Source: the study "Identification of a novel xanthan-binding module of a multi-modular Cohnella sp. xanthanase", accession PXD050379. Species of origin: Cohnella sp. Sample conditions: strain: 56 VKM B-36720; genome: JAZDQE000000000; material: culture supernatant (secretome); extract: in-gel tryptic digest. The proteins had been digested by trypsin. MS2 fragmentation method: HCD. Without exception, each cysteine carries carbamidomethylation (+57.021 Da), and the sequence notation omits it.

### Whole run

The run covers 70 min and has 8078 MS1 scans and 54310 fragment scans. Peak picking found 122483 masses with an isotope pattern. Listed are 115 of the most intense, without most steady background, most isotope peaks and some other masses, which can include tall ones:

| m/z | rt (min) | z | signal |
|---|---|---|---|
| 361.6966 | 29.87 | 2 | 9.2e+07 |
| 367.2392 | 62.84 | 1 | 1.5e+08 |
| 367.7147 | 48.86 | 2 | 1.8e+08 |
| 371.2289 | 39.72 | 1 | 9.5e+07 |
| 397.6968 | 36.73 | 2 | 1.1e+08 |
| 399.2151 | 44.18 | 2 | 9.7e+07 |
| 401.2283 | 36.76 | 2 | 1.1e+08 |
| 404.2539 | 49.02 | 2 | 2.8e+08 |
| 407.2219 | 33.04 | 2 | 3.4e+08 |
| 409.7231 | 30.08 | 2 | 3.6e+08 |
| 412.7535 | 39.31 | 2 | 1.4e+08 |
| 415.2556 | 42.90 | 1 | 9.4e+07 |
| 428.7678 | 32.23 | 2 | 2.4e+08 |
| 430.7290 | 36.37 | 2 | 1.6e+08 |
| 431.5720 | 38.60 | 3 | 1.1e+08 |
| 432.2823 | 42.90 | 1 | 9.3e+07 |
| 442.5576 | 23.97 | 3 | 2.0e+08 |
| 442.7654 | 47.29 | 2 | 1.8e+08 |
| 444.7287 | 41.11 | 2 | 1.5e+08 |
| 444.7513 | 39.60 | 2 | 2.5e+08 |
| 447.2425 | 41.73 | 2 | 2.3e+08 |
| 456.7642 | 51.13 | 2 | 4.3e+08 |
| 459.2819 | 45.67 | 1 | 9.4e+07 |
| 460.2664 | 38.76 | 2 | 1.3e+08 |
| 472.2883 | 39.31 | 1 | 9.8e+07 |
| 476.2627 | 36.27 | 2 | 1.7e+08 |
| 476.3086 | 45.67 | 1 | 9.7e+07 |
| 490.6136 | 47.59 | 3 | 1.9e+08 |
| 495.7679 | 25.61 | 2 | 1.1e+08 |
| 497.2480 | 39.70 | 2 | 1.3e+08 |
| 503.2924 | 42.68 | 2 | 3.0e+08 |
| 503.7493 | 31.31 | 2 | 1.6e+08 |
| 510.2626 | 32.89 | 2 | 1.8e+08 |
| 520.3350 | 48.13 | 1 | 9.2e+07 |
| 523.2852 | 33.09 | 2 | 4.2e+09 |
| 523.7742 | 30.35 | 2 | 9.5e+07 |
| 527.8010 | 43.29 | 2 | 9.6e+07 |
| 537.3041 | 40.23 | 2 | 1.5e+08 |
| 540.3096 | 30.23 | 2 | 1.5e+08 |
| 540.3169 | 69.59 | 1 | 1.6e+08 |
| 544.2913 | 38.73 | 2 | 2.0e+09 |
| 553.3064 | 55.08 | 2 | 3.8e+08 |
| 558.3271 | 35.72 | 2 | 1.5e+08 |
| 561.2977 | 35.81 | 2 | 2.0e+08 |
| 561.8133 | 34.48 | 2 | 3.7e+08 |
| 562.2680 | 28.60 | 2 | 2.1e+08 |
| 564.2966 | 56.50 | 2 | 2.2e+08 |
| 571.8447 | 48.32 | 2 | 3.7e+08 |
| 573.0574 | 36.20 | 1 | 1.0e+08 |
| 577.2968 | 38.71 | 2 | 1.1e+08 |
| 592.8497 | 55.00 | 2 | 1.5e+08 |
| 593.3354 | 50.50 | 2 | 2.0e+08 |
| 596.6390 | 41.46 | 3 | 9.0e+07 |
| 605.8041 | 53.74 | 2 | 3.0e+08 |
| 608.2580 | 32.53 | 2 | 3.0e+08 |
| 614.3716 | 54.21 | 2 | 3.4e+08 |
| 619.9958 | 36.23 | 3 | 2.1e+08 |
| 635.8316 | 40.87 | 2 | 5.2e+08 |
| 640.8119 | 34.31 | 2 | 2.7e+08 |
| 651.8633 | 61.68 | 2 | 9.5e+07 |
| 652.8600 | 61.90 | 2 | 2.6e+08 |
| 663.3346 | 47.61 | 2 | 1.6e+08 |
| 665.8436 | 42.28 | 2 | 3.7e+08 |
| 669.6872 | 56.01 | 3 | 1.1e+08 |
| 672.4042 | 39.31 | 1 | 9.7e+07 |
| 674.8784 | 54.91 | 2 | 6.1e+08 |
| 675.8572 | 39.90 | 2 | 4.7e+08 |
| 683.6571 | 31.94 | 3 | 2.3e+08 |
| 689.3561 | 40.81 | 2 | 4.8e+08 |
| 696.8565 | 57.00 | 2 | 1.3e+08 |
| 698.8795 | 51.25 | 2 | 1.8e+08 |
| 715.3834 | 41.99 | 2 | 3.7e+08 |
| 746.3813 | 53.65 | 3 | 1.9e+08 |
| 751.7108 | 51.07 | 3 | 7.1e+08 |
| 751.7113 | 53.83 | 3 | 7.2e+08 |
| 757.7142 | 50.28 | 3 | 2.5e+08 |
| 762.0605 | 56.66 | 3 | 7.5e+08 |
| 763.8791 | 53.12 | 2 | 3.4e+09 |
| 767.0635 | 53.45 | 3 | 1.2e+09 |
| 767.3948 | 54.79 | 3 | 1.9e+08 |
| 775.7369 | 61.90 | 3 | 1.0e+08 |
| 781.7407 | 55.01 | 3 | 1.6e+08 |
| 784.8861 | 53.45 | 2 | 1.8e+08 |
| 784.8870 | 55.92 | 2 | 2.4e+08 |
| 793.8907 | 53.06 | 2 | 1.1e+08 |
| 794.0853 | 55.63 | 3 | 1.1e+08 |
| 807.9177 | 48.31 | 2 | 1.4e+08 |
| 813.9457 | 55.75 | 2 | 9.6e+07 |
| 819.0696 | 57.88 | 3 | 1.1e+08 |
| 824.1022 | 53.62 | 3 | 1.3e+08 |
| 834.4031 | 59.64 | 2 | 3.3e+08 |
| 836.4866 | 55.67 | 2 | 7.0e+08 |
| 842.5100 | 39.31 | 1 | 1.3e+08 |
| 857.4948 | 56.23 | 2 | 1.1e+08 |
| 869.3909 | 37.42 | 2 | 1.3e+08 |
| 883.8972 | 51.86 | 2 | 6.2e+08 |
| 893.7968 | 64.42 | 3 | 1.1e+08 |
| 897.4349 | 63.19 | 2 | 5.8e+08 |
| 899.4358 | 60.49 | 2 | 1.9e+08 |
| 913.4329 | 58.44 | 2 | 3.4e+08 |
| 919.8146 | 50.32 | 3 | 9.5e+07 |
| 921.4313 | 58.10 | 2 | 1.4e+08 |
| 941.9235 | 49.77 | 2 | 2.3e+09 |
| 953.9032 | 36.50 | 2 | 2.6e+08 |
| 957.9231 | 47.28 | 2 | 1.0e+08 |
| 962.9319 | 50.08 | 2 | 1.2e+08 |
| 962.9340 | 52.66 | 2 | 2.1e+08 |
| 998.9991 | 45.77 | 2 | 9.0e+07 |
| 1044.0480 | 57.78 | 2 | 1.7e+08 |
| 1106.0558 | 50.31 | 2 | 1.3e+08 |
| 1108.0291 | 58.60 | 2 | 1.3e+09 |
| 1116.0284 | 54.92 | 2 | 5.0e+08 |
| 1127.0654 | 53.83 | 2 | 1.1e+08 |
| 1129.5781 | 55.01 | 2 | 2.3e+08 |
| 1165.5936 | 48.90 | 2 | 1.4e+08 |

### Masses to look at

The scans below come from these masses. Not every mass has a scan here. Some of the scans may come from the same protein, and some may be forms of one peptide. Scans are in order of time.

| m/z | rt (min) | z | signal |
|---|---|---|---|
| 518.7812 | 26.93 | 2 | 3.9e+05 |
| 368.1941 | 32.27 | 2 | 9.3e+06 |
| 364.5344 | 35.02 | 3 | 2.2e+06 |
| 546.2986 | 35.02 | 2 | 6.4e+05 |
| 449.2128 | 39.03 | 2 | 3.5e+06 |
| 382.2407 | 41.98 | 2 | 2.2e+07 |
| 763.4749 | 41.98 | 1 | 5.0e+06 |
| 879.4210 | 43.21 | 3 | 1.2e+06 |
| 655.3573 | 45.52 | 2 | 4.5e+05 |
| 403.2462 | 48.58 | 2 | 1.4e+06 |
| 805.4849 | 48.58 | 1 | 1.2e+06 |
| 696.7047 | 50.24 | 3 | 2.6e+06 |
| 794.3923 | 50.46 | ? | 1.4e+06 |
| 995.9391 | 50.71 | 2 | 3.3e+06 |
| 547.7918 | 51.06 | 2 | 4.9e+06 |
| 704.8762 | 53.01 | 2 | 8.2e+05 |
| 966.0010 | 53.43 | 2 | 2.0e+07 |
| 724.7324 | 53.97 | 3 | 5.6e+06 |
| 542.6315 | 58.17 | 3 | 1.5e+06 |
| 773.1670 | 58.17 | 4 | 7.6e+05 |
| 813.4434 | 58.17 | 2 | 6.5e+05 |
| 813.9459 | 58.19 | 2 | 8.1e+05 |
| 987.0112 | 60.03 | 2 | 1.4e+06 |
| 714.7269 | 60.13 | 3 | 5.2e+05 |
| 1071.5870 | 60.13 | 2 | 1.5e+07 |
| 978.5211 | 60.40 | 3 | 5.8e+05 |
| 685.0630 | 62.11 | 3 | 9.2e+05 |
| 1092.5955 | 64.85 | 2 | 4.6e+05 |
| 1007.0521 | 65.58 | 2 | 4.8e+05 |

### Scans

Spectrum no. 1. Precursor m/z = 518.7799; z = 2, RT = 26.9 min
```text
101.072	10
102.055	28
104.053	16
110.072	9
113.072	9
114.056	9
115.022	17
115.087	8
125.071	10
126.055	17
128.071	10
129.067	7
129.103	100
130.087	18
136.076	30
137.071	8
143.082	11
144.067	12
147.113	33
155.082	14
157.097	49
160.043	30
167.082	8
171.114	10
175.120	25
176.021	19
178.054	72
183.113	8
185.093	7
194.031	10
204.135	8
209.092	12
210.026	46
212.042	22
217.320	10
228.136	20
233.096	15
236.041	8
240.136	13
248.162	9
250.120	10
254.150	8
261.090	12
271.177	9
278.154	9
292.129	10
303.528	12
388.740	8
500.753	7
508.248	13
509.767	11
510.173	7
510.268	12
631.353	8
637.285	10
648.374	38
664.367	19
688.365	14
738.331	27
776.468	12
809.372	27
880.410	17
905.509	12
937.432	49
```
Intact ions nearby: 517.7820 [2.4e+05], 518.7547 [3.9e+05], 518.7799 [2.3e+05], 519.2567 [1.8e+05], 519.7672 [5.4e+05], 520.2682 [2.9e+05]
ID: MEKPLYQK (70%)
Source protein: DUF3052 domain-containing protein (KB449_11230, A0ABT6TFL6, Cohnella hashimotonis), if the peptide is right
Fragment ions:
y1 147.113
y5 648.374
y6 776.468
y6++ 388.740
y7 905.509
b2 261.090
y1-H2O 129.103
y1-NH3 130.087
y5-NH3 631.353
a2 233.096
precursor-NH3++ 510.268
Q immonium 101.072
E immonium 102.055
M immonium 104.053
Y immonium 136.076

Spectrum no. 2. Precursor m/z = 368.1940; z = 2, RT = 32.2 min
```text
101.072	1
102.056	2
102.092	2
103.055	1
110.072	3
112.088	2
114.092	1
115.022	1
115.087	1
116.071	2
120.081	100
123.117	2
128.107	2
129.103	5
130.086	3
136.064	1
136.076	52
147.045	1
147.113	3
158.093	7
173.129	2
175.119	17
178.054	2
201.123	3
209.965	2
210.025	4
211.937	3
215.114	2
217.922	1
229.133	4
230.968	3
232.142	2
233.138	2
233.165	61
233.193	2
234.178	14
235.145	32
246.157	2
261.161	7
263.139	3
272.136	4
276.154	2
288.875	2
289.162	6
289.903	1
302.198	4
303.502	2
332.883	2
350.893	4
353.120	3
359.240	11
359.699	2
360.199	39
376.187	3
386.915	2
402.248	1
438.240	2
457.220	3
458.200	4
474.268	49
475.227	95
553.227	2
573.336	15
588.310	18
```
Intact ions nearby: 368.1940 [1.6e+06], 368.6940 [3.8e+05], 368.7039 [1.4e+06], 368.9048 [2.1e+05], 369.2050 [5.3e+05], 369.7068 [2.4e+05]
ID: FLDAGGR (95%)
Source protein: Large ribosomal subunit protein bL31 (rpmE, A0ABT6TSS8, Cohnella hashimotonis)
Fragment ions:
y1 175.119
y2 232.142
y3 289.162
y4 360.199
y5 475.227
y6 588.310
b2 261.161
b3 376.187
y1-NH3 158.093
y2-NH3 215.114
y3-NH3 272.136
y5-H2O 457.220
y5-NH3 458.200
a2 233.165
R-NH3 immonium 112.088
F immonium 120.081

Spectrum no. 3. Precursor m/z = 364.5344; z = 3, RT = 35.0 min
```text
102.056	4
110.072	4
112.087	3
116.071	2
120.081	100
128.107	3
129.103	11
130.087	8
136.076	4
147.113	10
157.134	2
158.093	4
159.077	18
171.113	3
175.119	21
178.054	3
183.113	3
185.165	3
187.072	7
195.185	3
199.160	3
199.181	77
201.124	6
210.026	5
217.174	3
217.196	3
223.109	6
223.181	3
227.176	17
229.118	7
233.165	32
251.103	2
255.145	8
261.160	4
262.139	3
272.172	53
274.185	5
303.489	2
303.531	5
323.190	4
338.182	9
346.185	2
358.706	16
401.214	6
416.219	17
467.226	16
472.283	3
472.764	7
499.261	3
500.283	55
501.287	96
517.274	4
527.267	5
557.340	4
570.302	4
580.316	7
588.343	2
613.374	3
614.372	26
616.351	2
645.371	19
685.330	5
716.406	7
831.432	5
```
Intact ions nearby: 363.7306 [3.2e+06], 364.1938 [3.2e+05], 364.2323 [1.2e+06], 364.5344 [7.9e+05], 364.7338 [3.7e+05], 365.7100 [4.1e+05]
Relative to scan 2, the neutral mass is about 356.21 Da heavier. The peaks in common include scan 2's b2. Shifted by that mass: that scan's y2 to 588.343 (y5 here), y3 to 645.371 (y6 here), y4 to 716.406 (y7 here), y5 to 831.432 (y8 here).
ID: FLDAGGRIDK (99%)
Source protein: Large ribosomal subunit protein bL31 (rpmE, A0ABT6TSS8, Cohnella hashimotonis)
Fragment ions:
y1 147.113
y2 262.139
y5 588.343
y6 645.371
y6++ 323.190
y7 716.406
y7++ 358.706
y8 831.432
y8++ 416.219
y9++ 472.764
b2 261.160
y1-H2O 129.103
y1-NH3 130.087
a2 233.165
R-NH3 immonium 112.087
F immonium 120.081

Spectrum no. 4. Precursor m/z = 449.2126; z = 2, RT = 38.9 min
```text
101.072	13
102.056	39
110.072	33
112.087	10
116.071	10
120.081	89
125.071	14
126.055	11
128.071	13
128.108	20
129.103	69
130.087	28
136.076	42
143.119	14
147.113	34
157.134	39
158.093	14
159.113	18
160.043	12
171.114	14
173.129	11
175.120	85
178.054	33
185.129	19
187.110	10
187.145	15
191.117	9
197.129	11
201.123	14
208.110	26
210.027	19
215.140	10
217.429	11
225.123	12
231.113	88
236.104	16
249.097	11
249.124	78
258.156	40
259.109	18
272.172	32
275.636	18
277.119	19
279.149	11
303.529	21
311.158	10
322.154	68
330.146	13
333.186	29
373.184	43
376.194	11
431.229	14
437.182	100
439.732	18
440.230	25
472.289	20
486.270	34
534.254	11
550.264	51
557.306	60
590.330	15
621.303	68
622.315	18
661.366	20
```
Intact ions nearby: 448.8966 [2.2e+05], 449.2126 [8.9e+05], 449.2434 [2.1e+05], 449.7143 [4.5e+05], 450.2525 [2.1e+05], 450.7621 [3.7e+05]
ID: EFALDM(+15.99)R (95%)
Source protein: Thiol peroxidase (tpx, A0ABT6TDM3, Cohnella hashimotonis)
Fragment ions:
y1 175.120
y2 322.154
y3 437.182
y4 550.264
y4++ 275.636
y5 621.303
y5++ 311.158
b2 277.119
y1-NH3 158.093
y2-CH4SO 258.156
y3-CH4SO 373.184
y4-CH4SO 486.270
y5-CH4SO 557.306
b2-H2O 259.109
b3-H2O 330.146
a1 102.056
a2 249.124
R-NH3 immonium 112.087
F immonium 120.081

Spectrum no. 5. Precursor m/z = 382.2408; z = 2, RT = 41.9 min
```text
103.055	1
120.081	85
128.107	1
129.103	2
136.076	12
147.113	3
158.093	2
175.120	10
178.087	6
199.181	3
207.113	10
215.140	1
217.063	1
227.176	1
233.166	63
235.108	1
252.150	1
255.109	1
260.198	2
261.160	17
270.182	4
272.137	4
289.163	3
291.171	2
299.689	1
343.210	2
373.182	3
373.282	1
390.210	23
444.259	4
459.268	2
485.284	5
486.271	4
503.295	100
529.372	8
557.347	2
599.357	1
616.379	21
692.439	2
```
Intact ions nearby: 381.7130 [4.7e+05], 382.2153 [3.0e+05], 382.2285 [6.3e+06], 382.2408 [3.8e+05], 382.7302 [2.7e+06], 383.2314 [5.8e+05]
ID: AYGVLIK (90%)
Source protein: Thiol peroxidase (tpx, A0ABT6TDM3, Cohnella hashimotonis)
Fragment ions:
y1 147.113
y2 260.198
y3 373.282
y5 529.372
y6 692.439
b2 235.108
y1-H2O 129.103
b5-H2O 486.271
b6-H2O 599.357
a2 207.113
Y immonium 136.076

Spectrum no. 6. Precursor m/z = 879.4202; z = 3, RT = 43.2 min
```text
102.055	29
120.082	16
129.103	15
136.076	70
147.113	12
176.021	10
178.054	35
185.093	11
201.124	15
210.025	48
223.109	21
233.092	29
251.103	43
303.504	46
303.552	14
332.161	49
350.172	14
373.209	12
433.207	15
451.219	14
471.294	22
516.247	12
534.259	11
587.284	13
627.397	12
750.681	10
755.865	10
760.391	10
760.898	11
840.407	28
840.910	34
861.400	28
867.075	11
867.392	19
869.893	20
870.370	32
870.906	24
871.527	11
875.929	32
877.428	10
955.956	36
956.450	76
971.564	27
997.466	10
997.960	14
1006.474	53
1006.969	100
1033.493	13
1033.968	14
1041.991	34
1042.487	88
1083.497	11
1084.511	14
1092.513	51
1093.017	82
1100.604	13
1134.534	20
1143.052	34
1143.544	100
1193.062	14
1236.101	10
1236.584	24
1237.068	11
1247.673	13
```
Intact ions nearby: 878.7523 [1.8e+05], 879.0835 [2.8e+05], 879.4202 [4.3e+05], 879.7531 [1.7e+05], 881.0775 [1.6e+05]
ID: YSVTTATCACGNTFETGSVRPNIK via the M+2 peak (98%)
Source protein: Large ribosomal subunit protein bL31 (rpmE, A0ABT6TSS8, Cohnella hashimotonis)
Fragment ions:
y1 147.113
y4 471.294
y5 627.397
y9 971.564
y10 1100.604
y11 1247.673
y14++ 760.391
y15++ 840.407
y16++ 875.929
y17++ 955.956
y18++ 1006.474
y19++ 1041.991
y20++ 1092.513
y21++ 1143.052
y23++ 1236.101
b2 251.103
b3 350.172
b4 451.219
y1-H2O 129.103
y18-H2O++ 997.466
y18-NH3++ 997.960
y20-H2O++ 1083.497
y21-NH3++ 1134.534
b2-H2O 233.092
b3-H2O 332.161
b4-H2O 433.207
b5-H2O 534.259
a2 223.109
VT internal 201.124
VTTA internal 373.209
E immonium 102.055
F immonium 120.082
Y immonium 136.076
y14++ 13C 760.898
y15++ 13C 840.910
y17++ 13C 956.450
y18++ 13C 1006.969
y19++ 13C 1042.487
y20++ 13C 1093.017
y21++ 13C 1143.544

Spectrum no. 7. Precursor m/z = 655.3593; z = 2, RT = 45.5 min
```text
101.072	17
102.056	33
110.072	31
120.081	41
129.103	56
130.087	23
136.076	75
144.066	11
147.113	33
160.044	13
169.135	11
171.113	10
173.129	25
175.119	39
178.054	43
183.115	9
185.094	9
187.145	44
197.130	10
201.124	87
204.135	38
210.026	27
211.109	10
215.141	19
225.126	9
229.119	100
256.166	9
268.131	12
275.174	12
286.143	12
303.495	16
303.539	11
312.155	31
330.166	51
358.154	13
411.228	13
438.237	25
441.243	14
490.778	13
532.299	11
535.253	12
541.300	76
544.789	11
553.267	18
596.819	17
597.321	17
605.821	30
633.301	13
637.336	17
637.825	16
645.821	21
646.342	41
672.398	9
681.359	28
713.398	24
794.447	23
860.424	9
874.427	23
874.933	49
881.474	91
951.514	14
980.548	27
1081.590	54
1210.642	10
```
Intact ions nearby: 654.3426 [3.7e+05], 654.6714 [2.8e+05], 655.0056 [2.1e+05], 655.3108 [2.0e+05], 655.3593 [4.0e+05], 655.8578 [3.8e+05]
ID: VETVSLKDYAGK (99%)
Source protein: Thiol peroxidase (tpx, A0ABT6TDM3, Cohnella hashimotonis)
Fragment ions:
y1 147.113
y2 204.135
y3 275.174
y4 438.237
y5 553.267
y6 681.359
y7 794.447
y8 881.474
y8++ 441.243
y9 980.548
y9++ 490.778
y10 1081.590
y10++ 541.300
y11 1210.642
y11++ 605.821
b2 229.119
b3 330.166
y1-H2O 129.103
y1-NH3 130.087
y5-H2O 535.253
y10-H2O++ 532.299
y11-H2O++ 596.819
b2-H2O 211.109
b3-H2O 312.155
b4-H2O 411.228
b10-H2O++ 544.789
a2 201.124
precursor-H2O++ 646.342
E immonium 102.056
Y immonium 136.076
y11-H2O++ 13C 597.321

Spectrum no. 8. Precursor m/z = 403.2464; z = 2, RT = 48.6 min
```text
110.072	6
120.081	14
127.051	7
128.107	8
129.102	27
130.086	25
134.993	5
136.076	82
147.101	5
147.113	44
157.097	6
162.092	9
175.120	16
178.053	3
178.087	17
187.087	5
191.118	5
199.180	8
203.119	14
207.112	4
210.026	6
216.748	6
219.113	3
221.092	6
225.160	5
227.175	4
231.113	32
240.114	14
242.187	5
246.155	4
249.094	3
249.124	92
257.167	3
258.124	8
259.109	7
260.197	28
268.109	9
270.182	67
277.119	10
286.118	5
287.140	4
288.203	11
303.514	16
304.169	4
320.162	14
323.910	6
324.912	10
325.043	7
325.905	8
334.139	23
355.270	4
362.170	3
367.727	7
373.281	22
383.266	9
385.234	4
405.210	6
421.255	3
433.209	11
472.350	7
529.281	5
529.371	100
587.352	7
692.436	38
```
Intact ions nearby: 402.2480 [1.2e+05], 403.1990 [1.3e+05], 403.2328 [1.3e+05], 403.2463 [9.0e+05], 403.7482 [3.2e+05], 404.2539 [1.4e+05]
Relative to scan 5, the neutral mass is about 42.01 Da heavier. Recurring here: that scan's y1, y2, y3, y5 and y6. Moved by the same mass: scan 5's b2 to 277.119.
ID: (+42.01)-AYGVLIK (85%)
Source protein: Thiol peroxidase (tpx, A0ABT6TDM3, Cohnella hashimotonis)
Fragment ions:
y1 147.113
y2 260.197
y3 373.281
y4 472.350
y5 529.371
y6 692.436
b2 277.119
b3 334.139
b4 433.209
y1-H2O 129.102
y1-NH3 130.086
y2-H2O 242.187
y3-H2O 355.270
b2-H2O 259.109
a2 249.124
GV internal 157.097
LI-CO internal 199.180
YG internal 221.092
LI internal 227.175
GVL internal 270.182
YGV internal 320.162
GVLI internal 383.266
Y immonium 136.076

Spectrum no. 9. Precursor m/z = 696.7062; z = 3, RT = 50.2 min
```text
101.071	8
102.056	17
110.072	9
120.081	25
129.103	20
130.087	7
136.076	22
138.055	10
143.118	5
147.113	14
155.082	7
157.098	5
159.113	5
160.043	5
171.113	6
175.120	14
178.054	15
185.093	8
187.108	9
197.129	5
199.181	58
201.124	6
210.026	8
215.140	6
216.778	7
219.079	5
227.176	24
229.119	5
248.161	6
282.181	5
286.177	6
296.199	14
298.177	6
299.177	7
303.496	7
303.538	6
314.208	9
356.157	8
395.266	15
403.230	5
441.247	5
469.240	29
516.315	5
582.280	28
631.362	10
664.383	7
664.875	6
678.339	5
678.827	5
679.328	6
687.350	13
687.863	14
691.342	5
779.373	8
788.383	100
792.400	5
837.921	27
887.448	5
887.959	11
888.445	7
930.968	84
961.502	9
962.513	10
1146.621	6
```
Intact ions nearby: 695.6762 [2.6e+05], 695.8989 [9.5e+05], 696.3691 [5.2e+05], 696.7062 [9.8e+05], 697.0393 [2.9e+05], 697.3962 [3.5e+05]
ID: LISVVPSIDTGVCDAQTRR via the M+1 peak (90%)
Source protein: Thiol peroxidase (tpx, A0ABT6TDM3, Cohnella hashimotonis)
Fragment ions:
y1 175.120
y5 631.362
y10++ 582.280
y14++ 788.383
y15++ 837.921
y16++ 887.448
y17++ 930.968
b2 227.176
b3 314.208
y14-H2O++ 779.373
b3-H2O 296.199
b4-H2O 395.266
a2 199.181
GV-CO internal 129.103
GV internal 157.098
SV-CO internal 159.113
PS internal 185.093
SV internal 187.108
VP internal 197.129
IS internal 201.124
ID internal 229.119
SVV internal 286.177
PSI internal 298.177
Q immonium 101.071

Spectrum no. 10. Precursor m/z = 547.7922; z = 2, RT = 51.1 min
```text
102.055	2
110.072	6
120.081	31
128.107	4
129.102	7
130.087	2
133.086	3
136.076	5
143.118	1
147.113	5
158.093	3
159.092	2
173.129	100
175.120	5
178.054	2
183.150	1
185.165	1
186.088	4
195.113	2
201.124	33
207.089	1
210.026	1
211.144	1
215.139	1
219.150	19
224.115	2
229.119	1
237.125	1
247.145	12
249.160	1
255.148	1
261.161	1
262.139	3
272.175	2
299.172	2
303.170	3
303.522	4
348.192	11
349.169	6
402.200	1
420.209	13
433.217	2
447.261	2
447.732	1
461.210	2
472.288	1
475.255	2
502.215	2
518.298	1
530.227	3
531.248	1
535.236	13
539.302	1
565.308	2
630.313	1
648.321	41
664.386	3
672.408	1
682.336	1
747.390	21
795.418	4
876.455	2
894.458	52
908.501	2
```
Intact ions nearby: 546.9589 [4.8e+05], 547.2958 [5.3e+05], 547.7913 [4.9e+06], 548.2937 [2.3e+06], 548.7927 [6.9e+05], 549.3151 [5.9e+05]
ID: SIFVLDASDK (99%)
Source protein: Thiol peroxidase (tpx, A0ABT6TDM3, Cohnella hashimotonis)
Fragment ions:
y1 147.113
y2 262.139
y3 349.169
y4 420.209
y5 535.236
y6 648.321
y7 747.390
y8 894.458
y8++ 447.732
b2 201.124
b3 348.192
b4 447.261
y1-H2O 129.102
y1-NH3 130.087
y4-H2O 402.200
y6-H2O 630.313
y8-H2O 876.455
a2 173.129
FV-CO internal 219.150
LD internal 229.119
FV internal 247.145
IF internal 261.161
FVLD internal 475.255
F immonium 120.081

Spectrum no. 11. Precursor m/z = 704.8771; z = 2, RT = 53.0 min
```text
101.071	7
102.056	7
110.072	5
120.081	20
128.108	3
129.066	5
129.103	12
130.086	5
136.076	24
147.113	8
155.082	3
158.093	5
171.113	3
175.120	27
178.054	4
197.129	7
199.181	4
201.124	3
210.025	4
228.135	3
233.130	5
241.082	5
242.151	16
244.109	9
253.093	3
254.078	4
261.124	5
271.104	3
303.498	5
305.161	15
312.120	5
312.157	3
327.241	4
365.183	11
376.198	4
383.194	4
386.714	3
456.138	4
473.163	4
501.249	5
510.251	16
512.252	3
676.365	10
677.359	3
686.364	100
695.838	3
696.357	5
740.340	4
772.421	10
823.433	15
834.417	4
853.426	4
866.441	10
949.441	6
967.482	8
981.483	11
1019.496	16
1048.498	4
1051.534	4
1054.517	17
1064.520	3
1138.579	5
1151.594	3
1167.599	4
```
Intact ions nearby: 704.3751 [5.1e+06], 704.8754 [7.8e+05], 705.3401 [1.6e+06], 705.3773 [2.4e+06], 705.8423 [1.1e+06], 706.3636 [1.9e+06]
ID: AGLLSTGTEVFTGR (90%)
Source protein: Molybdopterin molybdenumtransferase (KB449_04475, A0ABT6TBJ4, Cohnella hashimotonis)
Fragment ions:
y1 175.120
y8 866.441
y9 967.482
y10 1054.517
y11 1167.599
b2 129.066
b3 242.151
y1-NH3 158.093
a2 101.071
precursor-NH3++ 696.357
E immonium 102.056
F immonium 120.081

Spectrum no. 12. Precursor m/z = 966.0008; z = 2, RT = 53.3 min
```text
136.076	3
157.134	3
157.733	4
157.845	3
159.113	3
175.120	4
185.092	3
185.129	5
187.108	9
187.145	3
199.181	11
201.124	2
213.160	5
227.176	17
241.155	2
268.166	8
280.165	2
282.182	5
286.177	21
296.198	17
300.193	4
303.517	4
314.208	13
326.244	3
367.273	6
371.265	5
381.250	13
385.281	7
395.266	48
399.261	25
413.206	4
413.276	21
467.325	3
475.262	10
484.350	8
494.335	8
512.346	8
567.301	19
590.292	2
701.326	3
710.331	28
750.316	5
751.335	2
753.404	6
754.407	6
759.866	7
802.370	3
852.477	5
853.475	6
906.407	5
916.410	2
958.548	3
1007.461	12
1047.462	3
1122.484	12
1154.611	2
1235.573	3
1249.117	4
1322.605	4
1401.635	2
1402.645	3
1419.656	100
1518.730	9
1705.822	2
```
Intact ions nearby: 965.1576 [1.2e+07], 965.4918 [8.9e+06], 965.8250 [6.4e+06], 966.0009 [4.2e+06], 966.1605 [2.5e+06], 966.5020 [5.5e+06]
ID: LISVVPSIDTGVCDAQTR (99%)
Source protein: Thiol peroxidase (tpx, A0ABT6TDM3, Cohnella hashimotonis)
Fragment ions:
y1 175.120
y4 475.262
y5 590.292
y6 750.316
y8 906.407
y9 1007.461
y10 1122.484
y11 1235.573
y12 1322.605
y13 1419.656
y13++ 710.331
y14 1518.730
y14++ 759.866
b2 227.176
b3 314.208
b4 413.276
b5 512.346
y13-H2O 1401.635
y13-H2O++ 701.326
b3-H2O 296.198
b4-H2O 395.266
b5-H2O 494.335
a2 199.181
a4 385.281
a5 484.350
SV-CO internal 159.113
PS internal 185.092
SV internal 187.108
IS internal 201.124
SVV-H2O internal 268.166
ISV-H2O internal 282.182
SVV internal 286.177
ISV internal 300.193
ISVV internal 399.261
PSID internal 413.206
y13-H2O 13C 1402.645

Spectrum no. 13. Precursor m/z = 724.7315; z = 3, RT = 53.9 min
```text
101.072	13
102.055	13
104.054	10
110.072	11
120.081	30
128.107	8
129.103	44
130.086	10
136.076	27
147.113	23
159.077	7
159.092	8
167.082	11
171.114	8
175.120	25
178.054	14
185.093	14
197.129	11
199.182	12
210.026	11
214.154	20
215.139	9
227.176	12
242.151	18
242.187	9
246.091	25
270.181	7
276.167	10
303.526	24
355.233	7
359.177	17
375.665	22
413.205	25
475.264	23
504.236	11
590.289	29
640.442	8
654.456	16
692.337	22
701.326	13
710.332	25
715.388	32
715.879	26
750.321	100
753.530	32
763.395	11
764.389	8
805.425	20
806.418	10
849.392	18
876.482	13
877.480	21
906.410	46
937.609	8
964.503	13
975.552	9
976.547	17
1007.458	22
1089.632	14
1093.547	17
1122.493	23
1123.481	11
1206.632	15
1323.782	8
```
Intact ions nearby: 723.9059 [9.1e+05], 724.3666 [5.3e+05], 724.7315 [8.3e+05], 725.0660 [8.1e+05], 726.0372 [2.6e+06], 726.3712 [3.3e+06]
Relative to scan 12, this peptide measures about 241.19 Da heavier. The peaks in common include scan 12's y1, y4, y5, y6, y8, y9, y10 and y13++. Moved by the same mass: that scan's b4 to 654.456 (b6 here), b5 to 753.530 (b7 here).
ID: IKLISVVPSIDTGVCDAQTR (99%)
Source protein: Thiol peroxidase (tpx, A0ABT6TDM3, Cohnella hashimotonis)
Fragment ions:
y1 175.120
y2 276.167
y4 475.264
y5 590.289
y6 750.321
y6++ 375.665
y7 849.392
y8 906.410
y9 1007.458
y9++ 504.236
y10 1122.493
y13++ 710.332
b2 242.187
b6 654.456
b7 753.530
b9 937.609
b13 1323.782
y13-H2O++ 701.326
PSID internal 413.205
Q immonium 101.072
Probable second peptide in the scan: MNILVINAGSSSLK [z=2] - y1 147.113, b2 246.091, b3 359.177, y8 763.395, y9 876.482, y10 975.552

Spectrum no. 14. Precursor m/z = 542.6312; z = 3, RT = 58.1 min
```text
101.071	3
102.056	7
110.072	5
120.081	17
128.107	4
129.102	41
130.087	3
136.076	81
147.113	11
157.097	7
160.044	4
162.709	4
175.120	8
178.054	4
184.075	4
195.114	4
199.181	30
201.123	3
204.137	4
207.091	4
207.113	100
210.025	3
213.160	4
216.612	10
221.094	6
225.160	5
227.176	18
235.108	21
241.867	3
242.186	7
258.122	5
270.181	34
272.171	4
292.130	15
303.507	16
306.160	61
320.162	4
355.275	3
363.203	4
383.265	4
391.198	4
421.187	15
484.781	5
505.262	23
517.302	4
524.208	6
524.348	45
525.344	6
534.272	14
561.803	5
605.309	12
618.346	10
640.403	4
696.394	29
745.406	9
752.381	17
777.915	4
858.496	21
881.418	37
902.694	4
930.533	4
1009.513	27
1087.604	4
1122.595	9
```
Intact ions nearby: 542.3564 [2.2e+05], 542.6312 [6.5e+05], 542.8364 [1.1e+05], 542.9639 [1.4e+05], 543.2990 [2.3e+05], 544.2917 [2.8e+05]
Against scan 5, this peptide measures about 862.40 Da heavier. The peaks in common include scan 5's b2. Moved by the same mass: scan 5's y1 to 1009.513 (y8 here), y2 to 1122.595 (y9 here).
ID: AYGVLIKEFALDMR (99%)
Source protein: Thiol peroxidase (tpx, A0ABT6TDM3, Cohnella hashimotonis)
Fragment ions:
y1 175.120
y2 306.160
y3 421.187
y4 534.272
y5 605.309
y6 752.381
y7 881.418
y8 1009.513
y8++ 505.262
y9 1122.595
y9++ 561.803
y10++ 618.346
y12++ 696.394
b2 235.108
b3 292.130
b4 391.198
a2 207.113
a4 363.203
GV-CO internal 129.102
GV internal 157.097
LI-CO internal 199.181
VL internal 213.160
YG internal 221.094
LI internal 227.176
IK internal 242.186
GVL internal 270.181
YGV internal 320.162
GVLI internal 383.265
E immonium 102.056
F immonium 120.081
Y immonium 136.076

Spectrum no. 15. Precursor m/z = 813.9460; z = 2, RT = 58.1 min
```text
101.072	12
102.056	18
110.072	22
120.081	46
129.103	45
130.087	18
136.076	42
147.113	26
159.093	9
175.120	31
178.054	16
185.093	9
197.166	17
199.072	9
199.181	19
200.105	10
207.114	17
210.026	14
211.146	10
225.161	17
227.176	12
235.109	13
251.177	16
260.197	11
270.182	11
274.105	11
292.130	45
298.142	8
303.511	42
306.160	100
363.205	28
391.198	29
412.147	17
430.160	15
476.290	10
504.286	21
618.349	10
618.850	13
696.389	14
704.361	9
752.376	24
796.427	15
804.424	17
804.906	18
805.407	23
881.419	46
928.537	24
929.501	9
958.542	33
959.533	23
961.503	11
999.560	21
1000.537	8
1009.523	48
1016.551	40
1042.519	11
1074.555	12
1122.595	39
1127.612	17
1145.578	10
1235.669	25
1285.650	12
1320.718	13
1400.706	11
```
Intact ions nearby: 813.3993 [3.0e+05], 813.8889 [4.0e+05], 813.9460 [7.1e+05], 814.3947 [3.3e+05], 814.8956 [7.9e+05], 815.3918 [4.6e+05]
ID: AYGVLIKEFALDMR via the M+1 peak (99%)
Source protein: Thiol peroxidase (tpx, A0ABT6TDM3, Cohnella hashimotonis)
Fragment ions:
y1 175.120
y2 306.160
y6 752.376
y7 881.419
y8 1009.523
y9 1122.595
y10 1235.669
y10++ 618.349
y12++ 696.389
b2 235.109
b3 292.130
b4 391.198
b5 504.286
b12 1320.718
a2 207.114
a4 363.205
a5 476.290
precursor-H2O++ 804.424
LI-CO internal 199.181
LI internal 227.176
GVL internal 270.182
E immonium 102.056
F immonium 120.081
Y immonium 136.076
y10++ 13C 618.850

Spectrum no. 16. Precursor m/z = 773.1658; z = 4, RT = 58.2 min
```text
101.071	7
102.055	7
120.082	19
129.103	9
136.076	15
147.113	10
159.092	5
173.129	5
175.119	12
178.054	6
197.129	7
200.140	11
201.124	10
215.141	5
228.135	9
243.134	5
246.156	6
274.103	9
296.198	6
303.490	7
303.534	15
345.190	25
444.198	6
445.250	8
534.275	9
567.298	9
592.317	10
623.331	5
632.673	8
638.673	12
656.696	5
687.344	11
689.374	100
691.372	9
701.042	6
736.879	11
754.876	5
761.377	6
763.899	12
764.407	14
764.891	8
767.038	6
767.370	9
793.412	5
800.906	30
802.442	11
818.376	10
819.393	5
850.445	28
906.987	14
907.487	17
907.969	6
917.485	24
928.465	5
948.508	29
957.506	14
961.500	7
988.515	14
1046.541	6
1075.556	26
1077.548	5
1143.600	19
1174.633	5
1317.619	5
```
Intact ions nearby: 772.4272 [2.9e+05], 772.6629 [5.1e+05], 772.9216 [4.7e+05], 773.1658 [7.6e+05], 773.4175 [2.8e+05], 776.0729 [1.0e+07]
ID: RFNEEAAKLGEQVQVLTVSADLPFAQAR via the M+2 peak (99%)
Source protein: Thiol peroxidase (tpx, A0ABT6TDM3, Cohnella hashimotonis)
Fragment ions:
y1 175.119
y2 246.156
y4 445.250
y5 592.317
y6 689.374
y6++ 345.190
y8 917.485
y9 988.515
y10 1075.556
y11 1174.633
b7 818.376
b12++ 687.344
b13++ 736.879
b14++ 800.906
b14+++ 534.275
b15++ 850.445
b15+++ 567.298
b16++ 906.987
b17++ 957.506
b17+++ 638.673
b21++ 1143.600
b8-H2O 928.465
b17-H2O++ 948.508
b20-NH3++ 1077.548
TV-CO internal 173.129
LT-H2O internal 197.129
AK internal 200.140
TV internal 201.124
LT internal 215.141
QV internal 228.135
SAD internal 274.103
Q immonium 101.071
E immonium 102.055
F immonium 120.082
b16++ 13C 907.487

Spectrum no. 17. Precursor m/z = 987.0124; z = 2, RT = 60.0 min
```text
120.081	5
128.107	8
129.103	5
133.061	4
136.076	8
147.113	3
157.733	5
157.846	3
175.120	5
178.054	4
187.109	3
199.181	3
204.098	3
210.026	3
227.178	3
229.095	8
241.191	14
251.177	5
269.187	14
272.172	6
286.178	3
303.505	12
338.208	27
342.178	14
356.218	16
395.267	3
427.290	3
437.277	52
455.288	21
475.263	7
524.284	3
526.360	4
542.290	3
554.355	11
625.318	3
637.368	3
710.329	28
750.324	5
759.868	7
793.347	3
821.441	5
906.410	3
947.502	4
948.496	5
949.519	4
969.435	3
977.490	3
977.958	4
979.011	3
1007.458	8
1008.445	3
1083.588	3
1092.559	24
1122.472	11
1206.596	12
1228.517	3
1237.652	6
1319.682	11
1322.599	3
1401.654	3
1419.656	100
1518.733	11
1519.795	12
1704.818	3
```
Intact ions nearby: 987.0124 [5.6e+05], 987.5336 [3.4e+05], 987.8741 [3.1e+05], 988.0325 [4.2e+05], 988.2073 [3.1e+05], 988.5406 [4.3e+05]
Against scan 12, this peptide measures about 42.02 Da heavier. Recurring here: that scan's y8, y9, y10, y12, y13, y13++, y14 and y14++. Shifted by that mass: that scan's b4 to 455.288.
ID: (+42.01)-LISVVPSIDTGVCDAQTR (85%)
Source protein: Thiol peroxidase (tpx, A0ABT6TDM3, Cohnella hashimotonis)
Fragment ions:
y1 175.120
y4 475.263
y6 750.324
y8 906.410
y9 1007.458
y10 1122.472
y12 1322.599
y13 1419.656
y13++ 710.329
y14 1518.733
y14++ 759.868
y16 1704.818
b2 269.187
b3 356.218
b4 455.288
b5 554.355
y13-H2O 1401.654
b2-H2O 251.177
b3-H2O 338.208
b4-H2O 437.277
a1 128.107
a2 241.191
a4 427.290
a5 526.360
SV internal 187.109
SVV internal 286.178

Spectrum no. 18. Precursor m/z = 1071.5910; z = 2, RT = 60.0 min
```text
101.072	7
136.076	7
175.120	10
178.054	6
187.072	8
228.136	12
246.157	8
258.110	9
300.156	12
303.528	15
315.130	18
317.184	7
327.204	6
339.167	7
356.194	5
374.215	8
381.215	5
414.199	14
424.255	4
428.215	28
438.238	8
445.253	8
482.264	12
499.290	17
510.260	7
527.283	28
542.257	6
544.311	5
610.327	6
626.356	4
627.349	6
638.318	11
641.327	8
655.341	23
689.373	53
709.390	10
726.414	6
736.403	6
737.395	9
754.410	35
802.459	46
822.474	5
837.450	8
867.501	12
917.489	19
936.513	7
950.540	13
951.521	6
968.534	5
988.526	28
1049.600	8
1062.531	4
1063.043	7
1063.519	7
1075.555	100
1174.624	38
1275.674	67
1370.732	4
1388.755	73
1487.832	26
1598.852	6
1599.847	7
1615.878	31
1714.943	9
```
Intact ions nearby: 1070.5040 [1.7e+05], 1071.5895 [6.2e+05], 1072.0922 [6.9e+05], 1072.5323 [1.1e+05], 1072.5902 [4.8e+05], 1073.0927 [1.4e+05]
ID: LGEQVQVLTVSADLPFAQAR (99%)
Source protein: Thiol peroxidase (tpx, A0ABT6TDM3, Cohnella hashimotonis)
Fragment ions:
y1 175.120
y2 246.157
y3 374.215
y4 445.253
y6 689.373
y7 802.459
y8 917.489
y9 988.526
y10 1075.555
y11 1174.624
y12 1275.674
y13 1388.755
y14 1487.832
y15 1615.878
y16 1714.943
b3 300.156
b4 428.215
b5 527.283
b6 655.341
b7 754.410
b8 867.501
b9 968.534
y15-NH3 1598.852
b5-NH3 510.260
b6-NH3 638.318
b7-H2O 736.403
b9-H2O 950.540
b9-NH3 951.521
b10-H2O 1049.600
a5 499.290
a6 627.349
a7 726.414
GE internal 187.072
QV internal 228.136
EQ internal 258.110
GEQ internal 315.130
VQV internal 327.204
QVQ internal 356.194
GEQV internal 414.199
Q immonium 101.072
y15-NH3 13C 1599.847

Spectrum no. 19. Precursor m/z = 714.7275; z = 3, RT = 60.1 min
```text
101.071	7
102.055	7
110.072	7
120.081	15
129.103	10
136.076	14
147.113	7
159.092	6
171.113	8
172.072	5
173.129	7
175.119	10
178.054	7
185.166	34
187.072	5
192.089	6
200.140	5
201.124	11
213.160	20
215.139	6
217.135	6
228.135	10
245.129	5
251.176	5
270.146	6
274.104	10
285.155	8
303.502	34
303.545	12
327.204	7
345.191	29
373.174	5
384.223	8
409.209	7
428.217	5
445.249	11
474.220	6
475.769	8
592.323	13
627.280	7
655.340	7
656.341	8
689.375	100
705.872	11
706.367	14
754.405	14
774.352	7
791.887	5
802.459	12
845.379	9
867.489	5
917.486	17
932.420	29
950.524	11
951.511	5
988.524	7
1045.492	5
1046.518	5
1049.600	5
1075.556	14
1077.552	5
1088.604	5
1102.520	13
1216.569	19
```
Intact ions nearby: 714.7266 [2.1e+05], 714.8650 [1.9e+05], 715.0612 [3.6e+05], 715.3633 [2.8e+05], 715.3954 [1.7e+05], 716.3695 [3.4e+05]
The same neutral mass as scan 18, at another charge and at about the same time. Recurring here: that scan's b8, y1, y4, y6, y7, y8, y9 and y10.
ID: LGEQVQVLTVSADLPFAQAR (99%)
Source protein: Thiol peroxidase (tpx, A0ABT6TDM3, Cohnella hashimotonis)
Fragment ions:
y1 175.119
y4 445.249
y5 592.323
y6 689.375
y6++ 345.191
y7 802.459
y8 917.486
y9 988.524
y10 1075.556
b2 171.113
b4 428.217
b6 655.340
b7 754.405
b8 867.489
b9-H2O 950.524
b9-NH3 951.511
b10-H2O 1049.600
SAD internal 274.104
VQV internal 327.204
VSAD internal 373.174
Q immonium 101.071
E immonium 102.055
F immonium 120.081

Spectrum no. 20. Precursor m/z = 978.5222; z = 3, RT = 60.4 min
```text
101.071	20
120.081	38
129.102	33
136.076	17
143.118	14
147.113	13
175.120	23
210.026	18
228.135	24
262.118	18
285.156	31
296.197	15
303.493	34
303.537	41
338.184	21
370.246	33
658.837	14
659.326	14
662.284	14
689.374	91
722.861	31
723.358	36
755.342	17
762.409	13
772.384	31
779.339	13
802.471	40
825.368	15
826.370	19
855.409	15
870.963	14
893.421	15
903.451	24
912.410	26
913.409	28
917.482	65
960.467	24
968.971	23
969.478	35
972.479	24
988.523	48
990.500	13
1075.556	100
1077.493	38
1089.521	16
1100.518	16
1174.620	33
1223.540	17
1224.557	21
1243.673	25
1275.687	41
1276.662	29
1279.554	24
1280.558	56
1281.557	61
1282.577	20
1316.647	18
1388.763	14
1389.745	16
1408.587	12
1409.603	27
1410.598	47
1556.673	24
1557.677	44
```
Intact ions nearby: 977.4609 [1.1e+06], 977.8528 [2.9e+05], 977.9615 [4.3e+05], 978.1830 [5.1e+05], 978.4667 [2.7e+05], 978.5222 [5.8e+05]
ID: FNEEAAKLGEQVQVLTVSADLPFAQAR via the M+2 peak (99%)
Source protein: Thiol peroxidase (tpx, A0ABT6TDM3, Cohnella hashimotonis)
Fragment ions:
y1 175.120
y6 689.374
y7 802.471
y8 917.482
y9 988.523
y10 1075.556
y11 1174.620
y12 1275.687
y13 1388.763
b2 262.118
b6 662.284
b8 903.451
b9 960.467
b10 1089.521
b12 1316.647
b12++ 658.837
b13++ 722.861
b14++ 772.384
AKLG internal 370.246
Q immonium 101.071
F immonium 120.081
b13++ 13C 723.358

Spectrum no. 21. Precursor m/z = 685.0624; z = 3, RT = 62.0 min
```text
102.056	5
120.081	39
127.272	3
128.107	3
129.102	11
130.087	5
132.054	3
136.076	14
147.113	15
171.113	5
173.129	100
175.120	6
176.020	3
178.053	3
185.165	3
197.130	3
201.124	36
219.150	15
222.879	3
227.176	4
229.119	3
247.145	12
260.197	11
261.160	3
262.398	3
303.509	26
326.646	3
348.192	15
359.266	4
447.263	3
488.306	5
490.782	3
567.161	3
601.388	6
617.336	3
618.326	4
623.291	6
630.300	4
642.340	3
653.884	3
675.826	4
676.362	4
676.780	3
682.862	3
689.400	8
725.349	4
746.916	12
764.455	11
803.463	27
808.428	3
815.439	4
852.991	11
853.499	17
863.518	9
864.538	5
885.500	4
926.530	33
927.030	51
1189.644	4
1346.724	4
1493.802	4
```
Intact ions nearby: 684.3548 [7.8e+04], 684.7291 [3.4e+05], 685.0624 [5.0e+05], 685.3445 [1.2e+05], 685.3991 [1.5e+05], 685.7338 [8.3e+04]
ID: SIFVLDASDKIIYVEVLK via the M+1 peak (99%)
Source protein: Thiol peroxidase (tpx, A0ABT6TDM3, Cohnella hashimotonis)
Fragment ions:
y1 147.113
y2 260.197
y3 359.266
y4 488.306
y7 863.518
y11++ 653.884
y12++ 689.400
y13++ 746.916
y14++ 803.463
y15++ 852.991
y16++ 926.530
b2 201.124
b3 348.192
b4 447.263
b11 1189.644
y1-H2O 129.102
y1-NH3 130.087
b8-H2O 815.439
a2 173.129
FV-CO internal 219.150
II internal 227.176
LD internal 229.119
FV internal 247.145
IF internal 261.160
E immonium 102.056
F immonium 120.081
Y immonium 136.076
y15++ 13C 853.499
y16++ 13C 927.030

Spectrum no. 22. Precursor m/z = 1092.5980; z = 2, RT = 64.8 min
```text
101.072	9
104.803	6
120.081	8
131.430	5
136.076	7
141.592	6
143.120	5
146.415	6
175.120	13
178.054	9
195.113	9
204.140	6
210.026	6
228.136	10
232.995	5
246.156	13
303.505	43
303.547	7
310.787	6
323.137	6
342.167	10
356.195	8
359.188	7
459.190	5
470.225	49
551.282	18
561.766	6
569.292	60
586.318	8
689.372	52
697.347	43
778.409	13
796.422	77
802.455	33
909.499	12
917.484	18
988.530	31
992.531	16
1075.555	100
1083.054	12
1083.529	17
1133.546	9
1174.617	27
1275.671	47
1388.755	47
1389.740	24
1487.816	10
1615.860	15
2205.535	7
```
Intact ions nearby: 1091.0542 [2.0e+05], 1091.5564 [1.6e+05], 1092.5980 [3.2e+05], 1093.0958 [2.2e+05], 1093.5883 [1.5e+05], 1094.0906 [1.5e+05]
Against scan 18, the neutral mass is about 42.01 Da heavier. The peaks in common include scan 18's y8, y9, y10, y11, y12, y13, y14 and y15. Shifted by that mass: that scan's b3 to 342.167, b4 to 470.225, b5 to 569.292, b6 to 697.347, b7 to 796.422.
ID: (+42.01)-LGEQVQVLTVSADLPFAQAR (75%)
Source protein: Thiol peroxidase (tpx, A0ABT6TDM3, Cohnella hashimotonis), if the peptide is right
Fragment ions:
y1 175.120
y2 246.156
y6 689.372
y7 802.455
y8 917.484
y9 988.530
y10 1075.555
y11 1174.617
y12 1275.671
y13 1388.755
y14 1487.816
y15 1615.860
b3 342.167
b4 470.225
b5 569.292
b6 697.347
b7 796.422
b8 909.499
b2-H2O 195.113
b5-H2O 551.282
b7-H2O 778.409
b9-H2O 992.531
QV internal 228.136
QVQ internal 356.195
Q immonium 101.072
F immonium 120.081

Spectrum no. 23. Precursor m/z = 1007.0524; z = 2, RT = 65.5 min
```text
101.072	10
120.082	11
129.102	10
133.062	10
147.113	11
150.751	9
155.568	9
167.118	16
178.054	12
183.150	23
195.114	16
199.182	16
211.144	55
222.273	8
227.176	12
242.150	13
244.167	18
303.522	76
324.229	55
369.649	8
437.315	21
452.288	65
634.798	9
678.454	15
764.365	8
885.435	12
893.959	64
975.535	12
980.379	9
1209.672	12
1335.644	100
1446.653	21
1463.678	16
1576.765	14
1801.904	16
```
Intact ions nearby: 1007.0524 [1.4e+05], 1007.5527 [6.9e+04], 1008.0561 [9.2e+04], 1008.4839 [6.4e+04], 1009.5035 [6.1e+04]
ID: IIPLLQPDAVCWISYPK (90%)
Source protein: DUF3052 domain-containing protein (KB449_11230, A0ABT6TFL6, Cohnella hashimotonis)
Fragment ions:
y1 147.113
y2 244.167
y11 1335.644
y12 1463.678
y13 1576.765
y15++ 893.959
b2 227.176
b3 324.229
b4 437.315
b6 678.454
y1-H2O 129.102
y12-NH3 1446.653
y15-NH3++ 885.435
a2 199.182
IP-CO internal 183.150
IP internal 211.144
LQ internal 242.150
PLLQ internal 452.288
Q immonium 101.072

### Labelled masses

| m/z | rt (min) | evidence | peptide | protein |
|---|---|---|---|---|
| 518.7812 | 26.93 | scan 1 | MEKPLYQK (uncertain) | DUF3052 domain-containing protein (A0ABT6TFL6), if the peptide is right |
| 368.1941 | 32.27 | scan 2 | FLDAGGR | rpmE |
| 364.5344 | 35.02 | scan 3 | FLDAGGRIDK | rpmE |
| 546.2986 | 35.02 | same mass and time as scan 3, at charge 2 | FLDAGGRIDK | rpmE |
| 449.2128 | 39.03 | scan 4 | EFALDM(+15.99)R | tpx |
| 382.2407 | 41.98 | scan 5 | AYGVLIK | tpx |
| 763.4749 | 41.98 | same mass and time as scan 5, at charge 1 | AYGVLIK | tpx |
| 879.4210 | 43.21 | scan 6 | YSVTTATCACGNTFETGSVRPNIK via the M+2 peak | rpmE |
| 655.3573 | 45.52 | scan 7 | VETVSLKDYAGK | tpx |
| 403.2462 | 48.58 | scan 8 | (+42.01)-AYGVLIK | tpx |
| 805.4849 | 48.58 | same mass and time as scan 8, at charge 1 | (+42.01)-AYGVLIK | tpx |
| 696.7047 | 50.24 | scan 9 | LISVVPSIDTGVCDAQTRR via the M+1 peak | tpx |
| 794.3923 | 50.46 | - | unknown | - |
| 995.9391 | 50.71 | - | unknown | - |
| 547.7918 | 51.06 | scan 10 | SIFVLDASDK | tpx |
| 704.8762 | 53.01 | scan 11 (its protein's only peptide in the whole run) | AGLLSTGTEVFTGR | Molybdopterin molybdenumtransferase (A0ABT6TBJ4) (rests on one peptide) |
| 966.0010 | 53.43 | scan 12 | LISVVPSIDTGVCDAQTR | tpx |
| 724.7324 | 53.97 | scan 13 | IKLISVVPSIDTGVCDAQTR | tpx |
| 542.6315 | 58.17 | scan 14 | AYGVLIKEFALDMR | tpx |
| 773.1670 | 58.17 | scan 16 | RFNEEAAKLGEQVQVLTVSADLPFAQAR via the M+2 peak | tpx |
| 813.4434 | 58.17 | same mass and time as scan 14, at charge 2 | AYGVLIKEFALDMR | tpx |
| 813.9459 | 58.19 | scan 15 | AYGVLIKEFALDMR via the M+1 peak | tpx |
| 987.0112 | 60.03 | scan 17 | (+42.01)-LISVVPSIDTGVCDAQTR | tpx |
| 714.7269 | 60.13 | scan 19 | LGEQVQVLTVSADLPFAQAR | tpx |
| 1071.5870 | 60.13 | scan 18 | LGEQVQVLTVSADLPFAQAR | tpx |
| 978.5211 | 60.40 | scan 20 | FNEEAAKLGEQVQVLTVSADLPFAQAR via the M+2 peak | tpx |
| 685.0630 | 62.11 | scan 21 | SIFVLDASDKIIYVEVLK via the M+1 peak | tpx |
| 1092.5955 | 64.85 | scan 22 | (+42.01)-LGEQVQVLTVSADLPFAQAR (uncertain) | tpx, if the peptide is right |
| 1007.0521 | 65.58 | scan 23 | IIPLLQPDAVCWISYPK | DUF3052 domain-containing protein (A0ABT6TFL6) |

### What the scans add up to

- Scans 2, 3 and 6: 3 peptides of Large ribosomal subunit protein bL31 (rpmE, A0ABT6TSS8, Cohnella hashimotonis). These scans cover residues 9-32 and 49-58 of its 65 residues.
- Scans 4, 5, 7, 8, 9, 10, 12, 13, 14, 15, 16, 17, 18, 19, 20 and 21: 12 peptides of Thiol peroxidase (tpx, A0ABT6TDM3, Cohnella hashimotonis). These scans cover residues 39-98 and 122-153 of its 172 residues. Scan 22 may belong here too.